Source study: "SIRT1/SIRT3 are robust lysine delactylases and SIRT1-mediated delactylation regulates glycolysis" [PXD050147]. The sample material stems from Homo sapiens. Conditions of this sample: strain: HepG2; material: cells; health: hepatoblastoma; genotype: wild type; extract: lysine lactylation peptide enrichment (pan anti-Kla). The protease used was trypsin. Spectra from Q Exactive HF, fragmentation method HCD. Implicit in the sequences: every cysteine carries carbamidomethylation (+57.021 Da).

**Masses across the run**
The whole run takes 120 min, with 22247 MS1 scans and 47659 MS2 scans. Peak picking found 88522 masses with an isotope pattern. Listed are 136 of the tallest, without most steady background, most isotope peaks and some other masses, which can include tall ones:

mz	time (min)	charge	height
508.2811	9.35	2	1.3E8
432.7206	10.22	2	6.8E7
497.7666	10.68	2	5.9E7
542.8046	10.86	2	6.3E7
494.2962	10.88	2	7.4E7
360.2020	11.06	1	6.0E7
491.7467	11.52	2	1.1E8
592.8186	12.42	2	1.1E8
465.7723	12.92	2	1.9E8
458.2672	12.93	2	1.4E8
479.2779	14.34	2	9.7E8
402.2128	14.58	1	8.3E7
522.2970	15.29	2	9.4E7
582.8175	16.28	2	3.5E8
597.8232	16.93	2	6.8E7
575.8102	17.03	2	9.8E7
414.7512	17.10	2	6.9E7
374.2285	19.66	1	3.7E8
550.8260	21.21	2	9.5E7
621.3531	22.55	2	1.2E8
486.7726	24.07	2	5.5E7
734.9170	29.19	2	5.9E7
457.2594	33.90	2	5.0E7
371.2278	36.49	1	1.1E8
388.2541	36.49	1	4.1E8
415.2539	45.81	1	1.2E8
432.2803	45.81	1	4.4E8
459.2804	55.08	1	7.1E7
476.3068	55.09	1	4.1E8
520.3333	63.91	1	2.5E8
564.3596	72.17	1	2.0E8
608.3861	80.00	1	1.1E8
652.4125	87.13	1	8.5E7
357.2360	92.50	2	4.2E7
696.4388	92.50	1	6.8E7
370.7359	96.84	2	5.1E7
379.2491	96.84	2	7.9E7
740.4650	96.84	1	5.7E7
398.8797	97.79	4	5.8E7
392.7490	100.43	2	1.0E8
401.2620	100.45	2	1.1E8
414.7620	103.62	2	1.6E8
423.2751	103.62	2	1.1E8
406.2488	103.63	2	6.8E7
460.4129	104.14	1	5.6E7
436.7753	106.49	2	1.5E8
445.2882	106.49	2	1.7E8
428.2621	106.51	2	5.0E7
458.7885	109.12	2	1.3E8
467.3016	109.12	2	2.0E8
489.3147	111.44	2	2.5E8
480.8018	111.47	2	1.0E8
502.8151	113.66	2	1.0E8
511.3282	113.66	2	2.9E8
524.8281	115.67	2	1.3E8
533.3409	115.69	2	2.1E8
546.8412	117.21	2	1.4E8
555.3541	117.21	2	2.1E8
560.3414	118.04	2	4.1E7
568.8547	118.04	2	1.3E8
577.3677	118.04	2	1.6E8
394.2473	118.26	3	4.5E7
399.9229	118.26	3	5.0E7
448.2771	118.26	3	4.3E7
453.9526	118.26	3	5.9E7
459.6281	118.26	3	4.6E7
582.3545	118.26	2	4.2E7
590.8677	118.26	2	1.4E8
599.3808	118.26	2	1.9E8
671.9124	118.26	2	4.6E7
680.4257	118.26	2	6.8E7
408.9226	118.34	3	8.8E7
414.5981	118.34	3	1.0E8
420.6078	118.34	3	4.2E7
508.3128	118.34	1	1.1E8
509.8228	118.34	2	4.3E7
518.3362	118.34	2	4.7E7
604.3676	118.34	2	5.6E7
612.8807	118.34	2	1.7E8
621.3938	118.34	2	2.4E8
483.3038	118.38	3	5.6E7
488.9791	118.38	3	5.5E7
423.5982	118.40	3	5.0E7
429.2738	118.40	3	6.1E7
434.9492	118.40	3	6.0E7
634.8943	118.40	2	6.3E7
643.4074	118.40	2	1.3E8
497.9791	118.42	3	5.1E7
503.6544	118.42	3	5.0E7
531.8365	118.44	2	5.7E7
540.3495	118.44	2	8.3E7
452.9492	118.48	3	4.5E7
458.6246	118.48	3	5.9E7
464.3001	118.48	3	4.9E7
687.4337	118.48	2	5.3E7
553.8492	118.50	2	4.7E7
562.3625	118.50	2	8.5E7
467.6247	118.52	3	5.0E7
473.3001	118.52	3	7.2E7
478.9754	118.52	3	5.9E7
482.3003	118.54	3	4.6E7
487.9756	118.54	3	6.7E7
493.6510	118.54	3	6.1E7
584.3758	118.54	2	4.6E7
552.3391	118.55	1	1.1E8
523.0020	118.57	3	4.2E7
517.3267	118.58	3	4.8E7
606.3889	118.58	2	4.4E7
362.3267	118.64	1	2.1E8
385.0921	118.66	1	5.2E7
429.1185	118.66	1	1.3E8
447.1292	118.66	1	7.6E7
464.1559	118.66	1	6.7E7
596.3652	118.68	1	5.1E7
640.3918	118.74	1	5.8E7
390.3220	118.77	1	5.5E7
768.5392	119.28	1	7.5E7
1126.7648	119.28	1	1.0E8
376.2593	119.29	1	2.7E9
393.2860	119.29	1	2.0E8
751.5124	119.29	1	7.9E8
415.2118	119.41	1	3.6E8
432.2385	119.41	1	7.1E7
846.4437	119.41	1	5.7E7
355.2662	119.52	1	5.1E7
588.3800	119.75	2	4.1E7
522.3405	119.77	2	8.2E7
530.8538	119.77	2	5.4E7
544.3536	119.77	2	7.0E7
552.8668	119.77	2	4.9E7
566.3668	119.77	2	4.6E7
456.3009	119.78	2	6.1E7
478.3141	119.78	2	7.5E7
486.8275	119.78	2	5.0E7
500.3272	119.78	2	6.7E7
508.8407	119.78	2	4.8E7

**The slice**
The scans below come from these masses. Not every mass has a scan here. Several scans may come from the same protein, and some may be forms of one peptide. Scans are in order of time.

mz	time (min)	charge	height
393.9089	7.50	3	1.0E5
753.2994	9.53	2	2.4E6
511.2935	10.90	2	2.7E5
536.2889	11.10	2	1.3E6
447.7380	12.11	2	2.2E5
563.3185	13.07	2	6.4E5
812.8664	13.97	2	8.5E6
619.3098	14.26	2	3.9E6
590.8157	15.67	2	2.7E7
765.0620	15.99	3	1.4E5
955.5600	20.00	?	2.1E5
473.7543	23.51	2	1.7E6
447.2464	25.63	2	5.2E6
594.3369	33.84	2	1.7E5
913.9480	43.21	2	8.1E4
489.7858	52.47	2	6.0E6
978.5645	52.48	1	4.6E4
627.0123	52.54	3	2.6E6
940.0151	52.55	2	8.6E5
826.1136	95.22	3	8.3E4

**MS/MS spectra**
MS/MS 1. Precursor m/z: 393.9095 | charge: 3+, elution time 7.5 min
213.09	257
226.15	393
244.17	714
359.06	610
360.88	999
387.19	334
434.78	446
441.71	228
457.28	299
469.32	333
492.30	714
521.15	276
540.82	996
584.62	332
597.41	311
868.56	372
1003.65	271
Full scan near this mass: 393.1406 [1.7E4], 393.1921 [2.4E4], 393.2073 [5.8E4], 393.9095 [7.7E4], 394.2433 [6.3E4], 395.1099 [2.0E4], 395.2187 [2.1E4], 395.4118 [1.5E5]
Candidate: VPDAK(lac)KPKPK (0.85) / another sequence or form (0.15)
Source protein: Chromodomain-helicase-DNA-binding protein 4 (CHD4, Q14839)
Marked peaks: {"y2-H2O": 226.15, "y2": 244.17, "y9+++": 360.88, "y7++": 434.78, "y4": 469.32, "y8++": 492.30, "y9++": 540.82, "y5": 597.41, "y7": 868.56}

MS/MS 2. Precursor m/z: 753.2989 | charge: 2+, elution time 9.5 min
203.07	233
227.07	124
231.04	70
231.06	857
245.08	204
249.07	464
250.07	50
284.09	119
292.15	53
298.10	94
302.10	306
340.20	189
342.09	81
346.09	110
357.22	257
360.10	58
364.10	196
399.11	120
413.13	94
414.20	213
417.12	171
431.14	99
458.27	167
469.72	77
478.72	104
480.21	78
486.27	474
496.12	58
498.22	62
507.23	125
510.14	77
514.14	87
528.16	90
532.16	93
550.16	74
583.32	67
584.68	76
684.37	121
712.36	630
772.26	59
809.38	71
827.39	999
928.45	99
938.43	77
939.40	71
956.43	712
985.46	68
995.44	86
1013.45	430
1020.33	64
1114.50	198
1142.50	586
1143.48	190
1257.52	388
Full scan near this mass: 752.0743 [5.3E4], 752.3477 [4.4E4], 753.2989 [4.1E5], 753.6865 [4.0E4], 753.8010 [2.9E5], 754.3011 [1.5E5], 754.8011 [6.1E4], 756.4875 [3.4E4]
Candidate: K(lac)REPEDEGEDDD (0.70) / another sequence or form (0.30)
Source protein: Acidic leucine-rich nuclear phosphoprotein 32 family member A (ANP32A, P39687), if the peptide is right
Marked peaks: {"internal ED-H2O": 227.07, "y2-H2O": 231.06, "internal ED": 245.08, "y2": 249.07, "internal DEG-H2O": 284.09, "internal DEG": 302.10, "b2-NH3": 340.20, "internal EDD-H2O": 342.09, "y3-H2O": 346.09, "b2": 357.22, "internal EDD": 360.10, "y3": 364.10, "b6++": 414.20, "internal GEDD": 417.12, "internal EDEG": 431.14, "a3": 458.27, "b7-H2O++": 469.72, "b7++": 478.72, "b3": 486.27, "b8-H2O++": 498.22, "b8++": 507.23, "y5-H2O": 532.16, "y5": 550.16, "b4": 583.32, "a5": 684.37, "b5": 712.36, "b6-H2O": 809.38, "b6": 827.39, "b7-H2O": 938.43, "b7-NH3": 939.40, "b7": 956.43, "a8": 985.46, "b8-H2O": 995.44, "b8": 1013.45, "y9": 1020.33, "a9": 1114.50, "b9": 1142.50, "b10": 1257.52}

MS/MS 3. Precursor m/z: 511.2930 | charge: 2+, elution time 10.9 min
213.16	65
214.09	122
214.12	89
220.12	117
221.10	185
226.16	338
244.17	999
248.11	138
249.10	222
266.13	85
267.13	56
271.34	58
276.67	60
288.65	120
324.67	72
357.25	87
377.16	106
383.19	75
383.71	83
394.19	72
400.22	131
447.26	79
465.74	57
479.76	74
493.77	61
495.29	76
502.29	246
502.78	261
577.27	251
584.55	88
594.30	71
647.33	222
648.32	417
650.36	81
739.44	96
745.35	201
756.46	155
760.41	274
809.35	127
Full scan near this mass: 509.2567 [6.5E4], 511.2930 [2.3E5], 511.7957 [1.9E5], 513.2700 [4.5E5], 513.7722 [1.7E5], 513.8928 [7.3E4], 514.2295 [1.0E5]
Candidate: QHQK(lac)ALPK (0.90)
Source protein: Myb-binding protein 1A (MYBBP1A, Q9BQG0)
Marked peaks: {"y2-H2O": 226.16, "y2": 244.17, "b2-H2O": 248.11, "b2-NH3": 249.10, "b2": 266.13, "b4-H2O++": 288.65, "y3": 357.25, "b3-NH3": 377.16, "b3": 394.19, "internal QK(lac)A": 400.22, "y7++": 447.26, "precursor-H2O++": 502.29, "precursor-NH3++": 502.78, "b4-NH3": 577.27, "b4": 594.30, "b5-H2O": 647.33, "b5-NH3": 648.32, "y6-NH3": 739.44, "y6": 756.46, "b6-H2O": 760.41}

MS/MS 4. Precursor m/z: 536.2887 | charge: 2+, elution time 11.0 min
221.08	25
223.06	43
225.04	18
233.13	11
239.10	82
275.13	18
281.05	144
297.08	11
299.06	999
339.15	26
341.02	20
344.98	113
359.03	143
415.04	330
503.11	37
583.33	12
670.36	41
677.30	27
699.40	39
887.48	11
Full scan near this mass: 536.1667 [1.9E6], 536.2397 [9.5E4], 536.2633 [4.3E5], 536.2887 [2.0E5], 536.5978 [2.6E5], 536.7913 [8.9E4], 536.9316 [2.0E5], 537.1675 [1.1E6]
Candidate: SPSTPAKSPK(lac) (0.20) / SPSTPAK(lac)SPK (0.15) / another sequence or form (0.65)
Positional isomers that this scan does not fully resolve.
Source protein: Myb-binding protein 1A (MYBBP1A, Q9BQG0), if the peptide is right
Marked peaks under the best match: {"y6": 699.40, "y8": 887.48}

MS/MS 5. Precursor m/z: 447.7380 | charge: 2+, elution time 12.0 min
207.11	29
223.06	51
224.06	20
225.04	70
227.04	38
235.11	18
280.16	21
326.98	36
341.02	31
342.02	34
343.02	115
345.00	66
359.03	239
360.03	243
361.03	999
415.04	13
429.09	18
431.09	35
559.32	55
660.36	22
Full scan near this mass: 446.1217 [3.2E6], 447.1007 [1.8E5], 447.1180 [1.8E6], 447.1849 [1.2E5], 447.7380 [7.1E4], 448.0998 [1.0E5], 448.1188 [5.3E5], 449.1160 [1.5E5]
Candidate: AYTPSK(lac)R (0.35) / another sequence or form (0.65)
Source protein: PH-interacting protein (PHIP, Q8WWQ0), if the peptide is right
Marked peaks: {"a2": 207.11, "b2": 235.11, "y4++": 280.16, "y4": 559.32, "y5": 660.36}

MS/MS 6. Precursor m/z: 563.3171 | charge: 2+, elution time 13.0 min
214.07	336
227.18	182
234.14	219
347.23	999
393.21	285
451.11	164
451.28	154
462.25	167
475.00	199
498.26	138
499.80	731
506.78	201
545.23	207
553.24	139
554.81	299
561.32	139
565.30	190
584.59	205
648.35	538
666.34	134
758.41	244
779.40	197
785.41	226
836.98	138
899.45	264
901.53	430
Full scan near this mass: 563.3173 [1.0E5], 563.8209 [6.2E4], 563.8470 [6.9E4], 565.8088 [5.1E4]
Candidate: ILNHSVDK(lac)K (0.70) / IINHSVDK(lac)K (0.20) / another sequence or form (0.10)
These differ only by I and L, which have the same mass.
Source protein: Chromodomain-helicase-DNA-binding protein 4 (CHD4, Q14839) (or a close relative)
Marked peaks under the best match: {"b2": 227.18, "y2": 347.23, "y6++": 393.21, "y3": 462.25, "y8-NH3++": 498.26, "y8++": 506.78, "precursor-NH3++": 554.81, "y4": 561.32, "b5": 565.30, "y5": 648.35, "b7": 779.40, "y6": 785.41, "y7": 899.45}

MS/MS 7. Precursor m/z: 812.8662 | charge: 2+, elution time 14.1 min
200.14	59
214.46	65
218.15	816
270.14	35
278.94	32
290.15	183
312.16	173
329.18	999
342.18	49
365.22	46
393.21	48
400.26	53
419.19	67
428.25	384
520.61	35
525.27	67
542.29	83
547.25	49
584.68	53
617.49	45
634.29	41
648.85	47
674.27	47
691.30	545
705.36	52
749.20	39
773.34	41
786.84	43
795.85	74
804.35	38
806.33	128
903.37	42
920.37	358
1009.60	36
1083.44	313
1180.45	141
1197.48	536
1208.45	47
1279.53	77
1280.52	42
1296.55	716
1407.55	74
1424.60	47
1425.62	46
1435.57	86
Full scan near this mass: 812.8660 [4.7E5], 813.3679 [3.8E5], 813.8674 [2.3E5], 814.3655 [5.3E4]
Candidate: K(lac)QVNYNDGSQEDR (0.90)
Source protein: Chromodomain-helicase-DNA-binding protein 4 (CHD4, Q14839)
Marked peaks: {"y2": 290.15, "b2-NH3": 312.16, "b2": 329.18, "internal QVN": 342.18, "a3": 400.26, "y3": 419.19, "b3": 428.25, "b4-NH3": 525.27, "b4": 542.29, "y4": 547.25, "y6-NH3": 674.27, "y6": 691.30, "b5": 705.36, "precursor-NH3++": 804.35, "y7": 806.33, "y8": 920.37, "y9": 1083.44, "y10-NH3": 1180.45, "y10": 1197.48, "y11": 1296.55, "y12": 1424.60}

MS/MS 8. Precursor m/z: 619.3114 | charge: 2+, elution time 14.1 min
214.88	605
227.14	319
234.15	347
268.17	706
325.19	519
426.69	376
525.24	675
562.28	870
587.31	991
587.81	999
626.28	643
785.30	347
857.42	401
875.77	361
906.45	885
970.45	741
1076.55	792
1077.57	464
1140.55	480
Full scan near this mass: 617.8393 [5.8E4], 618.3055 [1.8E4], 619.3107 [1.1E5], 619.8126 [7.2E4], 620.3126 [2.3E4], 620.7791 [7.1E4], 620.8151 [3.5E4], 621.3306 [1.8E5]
Candidate: PGLGSK(lac)TGSM(ox)SK (0.90)
Source protein: Chromodomain-helicase-DNA-binding protein 4 (CHD4, Q14839)
Marked peaks: {"y2": 234.15, "b3": 268.17, "b4": 325.19, "y5": 525.24, "y6-CH4SO": 562.28, "precursor-CH4SO++": 587.31, "precursor-CH4SO++ iso1": 587.81, "y6": 626.28, "b9": 857.42, "y9-CH4SO": 906.45, "y9": 970.45, "y11": 1140.55}

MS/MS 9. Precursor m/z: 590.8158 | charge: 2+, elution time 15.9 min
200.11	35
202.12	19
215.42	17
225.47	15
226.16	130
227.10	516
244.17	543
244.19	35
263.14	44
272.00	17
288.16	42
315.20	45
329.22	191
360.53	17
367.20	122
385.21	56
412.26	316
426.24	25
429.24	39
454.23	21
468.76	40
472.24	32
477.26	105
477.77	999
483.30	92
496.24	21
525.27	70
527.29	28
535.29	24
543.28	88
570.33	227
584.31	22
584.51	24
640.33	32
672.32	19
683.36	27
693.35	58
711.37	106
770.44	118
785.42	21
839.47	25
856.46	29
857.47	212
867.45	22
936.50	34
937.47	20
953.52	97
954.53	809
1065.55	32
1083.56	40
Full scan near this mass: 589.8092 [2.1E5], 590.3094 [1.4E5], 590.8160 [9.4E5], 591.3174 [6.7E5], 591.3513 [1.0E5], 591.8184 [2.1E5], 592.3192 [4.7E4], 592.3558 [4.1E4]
Candidate: PEPSK(lac)SAPAPK (0.90)
Source protein: Histone H2B type 1-N (H2BC15, Q99877) (or a close relative)
Marked peaks: {"y2-H2O": 226.16, "b2": 227.10, "y2": 244.17, "internal SK(lac)": 288.16, "y3": 315.20, "internal PSK(lac)-H2O": 367.20, "internal PSK(lac)": 385.21, "y4": 412.26, "y8++": 429.24, "y9-H2O++": 468.76, "internal PSK(lac)S": 472.24, "y9++": 477.77, "y5": 483.30, "y6": 570.33, "internal PSK(lac)SAP": 640.33, "y7": 770.44, "y8-H2O": 839.47, "y8": 857.47, "b9": 937.47, "y9": 954.53, "y10": 1083.56}

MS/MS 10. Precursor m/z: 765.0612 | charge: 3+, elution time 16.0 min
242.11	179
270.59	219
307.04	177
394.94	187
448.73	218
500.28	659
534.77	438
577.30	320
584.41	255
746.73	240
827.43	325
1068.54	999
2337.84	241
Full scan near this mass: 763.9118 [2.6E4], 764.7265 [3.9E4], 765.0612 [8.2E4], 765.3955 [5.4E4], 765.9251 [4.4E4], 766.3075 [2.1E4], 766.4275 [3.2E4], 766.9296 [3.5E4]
Candidate: K(lac)NQKPSQVNGAPGSPTEPAGQK with an M+1 precursor (0.25) / KNQK(lac)PSQVNGAPGSPTEPAGQK with an M+1 precursor (0.15) / another sequence or form (0.60)
Positional isomers that this scan does not fully resolve.
Source protein: Myb-binding protein 1A (MYBBP1A, Q9BQG0), if the peptide is right
Marked peaks under the best match: {"internal PGS": 242.11, "y9-H2O++": 448.73, "y5": 500.28, "y11++": 534.77, "b10++": 577.30, "y8": 827.43, "y11": 1068.54}

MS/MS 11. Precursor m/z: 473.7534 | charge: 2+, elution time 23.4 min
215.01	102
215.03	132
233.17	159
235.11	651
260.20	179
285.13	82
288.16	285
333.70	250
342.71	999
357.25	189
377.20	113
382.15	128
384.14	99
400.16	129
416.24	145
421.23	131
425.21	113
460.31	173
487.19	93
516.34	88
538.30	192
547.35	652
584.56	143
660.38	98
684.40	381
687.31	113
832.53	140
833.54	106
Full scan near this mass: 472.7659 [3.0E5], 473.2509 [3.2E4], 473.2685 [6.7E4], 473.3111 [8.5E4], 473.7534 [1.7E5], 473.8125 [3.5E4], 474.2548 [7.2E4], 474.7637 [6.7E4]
Candidate: DFHSK(lac)LK (0.90)
Source protein: Isoform 2 of Transcriptional enhancer factor TEF-1 (TEAD1, P28347-2) (or a close relative)
Marked peaks: {"a2": 235.11, "y2": 260.20, "internal SK(lac)": 288.16, "y5-H2O++": 333.70, "y5++": 342.71, "b3-H2O": 382.15, "b3": 400.16, "y6++": 416.24, "y3": 460.31, "b4": 487.19, "y4": 547.35, "y5": 684.40, "b5": 687.31}

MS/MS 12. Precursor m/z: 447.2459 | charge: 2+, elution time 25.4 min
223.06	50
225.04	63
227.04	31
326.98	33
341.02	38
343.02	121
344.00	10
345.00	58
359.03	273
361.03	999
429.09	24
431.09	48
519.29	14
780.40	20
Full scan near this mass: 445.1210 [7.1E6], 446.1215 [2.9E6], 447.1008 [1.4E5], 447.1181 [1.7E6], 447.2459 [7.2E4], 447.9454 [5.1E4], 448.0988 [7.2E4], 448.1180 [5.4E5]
Candidate: LGGFGSK(lac)R (0.35) / another sequence or form (0.65)
Source protein: Chromodomain-helicase-DNA-binding protein 4 (CHD4, Q14839), if the peptide is right
Marked peaks: {"y4": 519.29, "y7": 780.40}

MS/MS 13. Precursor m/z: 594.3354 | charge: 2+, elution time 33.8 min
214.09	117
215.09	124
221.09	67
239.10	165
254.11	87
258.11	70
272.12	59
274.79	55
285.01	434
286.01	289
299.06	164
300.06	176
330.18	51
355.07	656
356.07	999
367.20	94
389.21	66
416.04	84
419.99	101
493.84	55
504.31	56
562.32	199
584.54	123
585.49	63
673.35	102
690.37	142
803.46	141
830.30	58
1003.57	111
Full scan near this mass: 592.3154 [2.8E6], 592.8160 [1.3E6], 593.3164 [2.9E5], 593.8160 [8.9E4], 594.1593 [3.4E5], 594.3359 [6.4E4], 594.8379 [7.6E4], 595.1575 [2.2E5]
Candidate: SPSLLQSGAK(lac)K (0.85) / another sequence or form (0.15)
Source protein: Myb-binding protein 1A (MYBBP1A, Q9BQG0)
Marked peaks: {"b3-H2O": 254.11, "b3": 272.12, "b4-H2O": 367.20, "y5": 562.32, "y6-NH3": 673.35, "y6": 690.37, "y7": 803.46, "y9": 1003.57}

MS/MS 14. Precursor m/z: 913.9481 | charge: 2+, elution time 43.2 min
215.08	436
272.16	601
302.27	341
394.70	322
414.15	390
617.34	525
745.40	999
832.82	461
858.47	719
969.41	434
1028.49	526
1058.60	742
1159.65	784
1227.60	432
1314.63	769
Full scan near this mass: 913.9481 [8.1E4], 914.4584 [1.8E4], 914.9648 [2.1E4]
Candidate: SDGSGTYTK(lac)LQNTQVR (0.40) / another sequence or form (0.60)
Source protein: Chromodomain-helicase-DNA-binding protein 9 (CHD9, Q3L8U1), if the peptide is right
Marked peaks: {"y5": 617.34, "y6": 745.40, "y7": 858.47, "b9": 969.41, "y8": 1058.60, "y9": 1159.65}

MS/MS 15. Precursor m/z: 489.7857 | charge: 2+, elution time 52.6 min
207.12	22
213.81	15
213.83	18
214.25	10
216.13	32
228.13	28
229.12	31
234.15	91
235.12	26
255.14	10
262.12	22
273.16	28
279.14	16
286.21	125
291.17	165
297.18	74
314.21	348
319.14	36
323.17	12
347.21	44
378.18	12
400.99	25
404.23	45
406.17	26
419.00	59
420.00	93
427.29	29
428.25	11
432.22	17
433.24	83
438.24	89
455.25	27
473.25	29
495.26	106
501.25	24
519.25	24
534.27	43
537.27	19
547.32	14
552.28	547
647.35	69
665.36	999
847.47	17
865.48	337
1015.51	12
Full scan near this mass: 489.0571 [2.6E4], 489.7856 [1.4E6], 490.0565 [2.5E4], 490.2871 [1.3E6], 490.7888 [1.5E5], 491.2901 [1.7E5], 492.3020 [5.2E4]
Candidate: IK(lac)LGGFGSK (0.90)
Source protein: Chromodomain-helicase-DNA-binding protein 4 (CHD4, Q14839)
Marked peaks: {"y2-H2O": 216.13, "internal LGG": 228.13, "y2": 234.15, "internal GGF": 262.12, "y3-H2O": 273.16, "a2": 286.21, "y3": 291.17, "b2-NH3": 297.18, "b2": 314.21, "internal GGFG": 319.14, "b3": 427.29, "y8++": 433.24, "y4": 438.24, "y5": 495.26, "y6-H2O": 534.27, "y6": 552.28, "y7-H2O": 647.35, "y7": 665.36, "y8-H2O": 847.47, "y8": 865.48}

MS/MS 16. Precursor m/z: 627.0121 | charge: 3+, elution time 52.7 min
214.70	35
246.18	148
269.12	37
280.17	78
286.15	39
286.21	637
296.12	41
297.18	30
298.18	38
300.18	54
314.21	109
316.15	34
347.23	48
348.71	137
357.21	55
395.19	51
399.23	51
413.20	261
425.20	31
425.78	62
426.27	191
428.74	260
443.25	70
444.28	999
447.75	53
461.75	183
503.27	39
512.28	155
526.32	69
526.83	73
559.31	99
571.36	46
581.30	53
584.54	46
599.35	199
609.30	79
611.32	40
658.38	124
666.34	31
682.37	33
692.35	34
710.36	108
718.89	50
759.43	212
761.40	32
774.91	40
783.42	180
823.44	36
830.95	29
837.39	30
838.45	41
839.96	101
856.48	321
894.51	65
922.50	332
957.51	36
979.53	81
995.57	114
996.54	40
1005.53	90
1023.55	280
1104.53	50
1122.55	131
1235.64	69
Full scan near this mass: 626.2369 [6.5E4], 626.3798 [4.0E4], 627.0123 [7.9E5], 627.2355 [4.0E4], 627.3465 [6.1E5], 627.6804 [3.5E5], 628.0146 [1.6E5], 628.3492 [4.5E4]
Candidate: K(lac)LERPPETPTVDPTVK (0.90)
Source protein: Chromodomain-helicase-DNA-binding protein 4 (CHD4, Q14839)
Marked peaks: {"y2": 246.18, "internal PTV-H2O": 280.17, "internal ER": 286.15, "a2": 286.21, "b2-NH3": 297.18, "internal PTV": 298.18, "b4++": 300.18, "b2": 314.21, "internal TVD": 316.15, "y3": 347.23, "b5++": 348.71, "internal LER": 399.23, "internal PTVD": 413.20, "y4-H2O": 426.27, "y8++": 428.74, "b3": 443.25, "y4": 444.28, "b7++": 461.75, "b8-H2O++": 503.27, "b8++": 512.28, "y5": 559.31, "a4": 571.36, "b4": 599.35, "b10++": 611.32, "y6": 658.38, "y13++": 718.89, "y7": 759.43, "y14-NH3++": 774.91, "y14++": 783.42, "y15-H2O++": 830.95, "y15++": 839.96, "y8": 856.48, "a7": 894.51, "b7": 922.50, "y9": 957.51, "b8-H2O": 1005.53, "b8": 1023.55}

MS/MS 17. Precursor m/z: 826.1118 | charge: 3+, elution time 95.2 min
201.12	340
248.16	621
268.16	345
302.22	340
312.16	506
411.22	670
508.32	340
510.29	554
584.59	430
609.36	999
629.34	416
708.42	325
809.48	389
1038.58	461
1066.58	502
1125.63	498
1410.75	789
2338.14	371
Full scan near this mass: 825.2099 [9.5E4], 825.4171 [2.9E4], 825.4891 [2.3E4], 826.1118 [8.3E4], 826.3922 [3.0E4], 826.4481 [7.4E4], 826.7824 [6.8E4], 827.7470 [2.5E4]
Candidate: VVVDPVVTEQPSTSSAAK(lac)TFITK (0.40) / another sequence or form (0.60)
Source protein: PH-interacting protein (PHIP, Q8WWQ0), if the peptide is right
Marked peaks: {"internal VT": 201.12, "y2": 248.16, "internal VDP": 312.16, "internal VVDP": 411.22, "y4": 508.32, "b5": 510.29, "b6": 609.36, "b7": 708.42, "b8": 809.48, "y9": 1038.58, "b10": 1066.58, "y10": 1125.63, "y13": 1410.75}

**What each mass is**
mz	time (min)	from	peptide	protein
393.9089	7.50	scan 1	VPDAK(lac)KPKPK	CHD4
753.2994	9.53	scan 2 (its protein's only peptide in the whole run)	K(lac)REPEDEGEDDD (uncertain)	ANP32A, if the peptide is right (rests on one peptide)
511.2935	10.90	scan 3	QHQK(lac)ALPK	MYBBP1A
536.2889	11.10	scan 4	SPSTPAKSPK(lac) (only a guess)	MYBBP1A, if the peptide is right
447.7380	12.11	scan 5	AYTPSK(lac)R (only a guess)	PHIP, if the peptide is right
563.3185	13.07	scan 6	ILNHSVDK(lac)K (I or L uncertain)	CHD4 (or a close relative)
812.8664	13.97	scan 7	K(lac)QVNYNDGSQEDR	CHD4
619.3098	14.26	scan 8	PGLGSK(lac)TGSM(ox)SK	CHD4
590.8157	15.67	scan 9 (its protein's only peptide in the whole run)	PEPSK(lac)SAPAPK	H2BC15 (or a close relative) (rests on one peptide)
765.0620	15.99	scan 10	K(lac)NQKPSQVNGAPGSPTEPAGQK with an M+1 precursor (only a guess)	MYBBP1A, if the peptide is right
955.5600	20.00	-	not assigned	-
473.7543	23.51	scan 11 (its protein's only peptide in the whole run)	DFHSK(lac)LK	TEAD1 (or a close relative) (rests on one peptide)
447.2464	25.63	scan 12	LGGFGSK(lac)R (only a guess)	CHD4, if the peptide is right
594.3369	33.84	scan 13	SPSLLQSGAK(lac)K	MYBBP1A
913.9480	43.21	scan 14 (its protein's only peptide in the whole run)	SDGSGTYTK(lac)LQNTQVR (only a guess)	CHD9, if the peptide is right (rests on one peptide)
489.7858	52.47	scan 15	IK(lac)LGGFGSK	CHD4
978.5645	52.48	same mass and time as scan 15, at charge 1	IK(lac)LGGFGSK	CHD4
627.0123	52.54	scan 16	K(lac)LERPPETPTVDPTVK	CHD4
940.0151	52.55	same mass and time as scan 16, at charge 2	K(lac)LERPPETPTVDPTVK	CHD4
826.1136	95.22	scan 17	VVVDPVVTEQPSTSSAAK(lac)TFITK (only a guess)	PHIP, if the peptide is right

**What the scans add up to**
- Scans 1, 6, 7, 8, 15 and 16: 6 peptides of Chromodomain-helicase-DNA-binding protein 4 (CHD4, Q14839). These scans cover residues 280-289, 296-304, 627-635, 696-711, 1201-1212 and 1341-1353 of its 1912 residues. 1 of the peptides could also come from a close relative. Scan 12 may belong here too.
- Scans 3 and 13: 2 peptides of Myb-binding protein 1A (MYBBP1A, Q9BQG0). These scans cover residues 1276-1283 and 1308-1318 of its 1328 residues. Scans 4 and 10 may belong here too.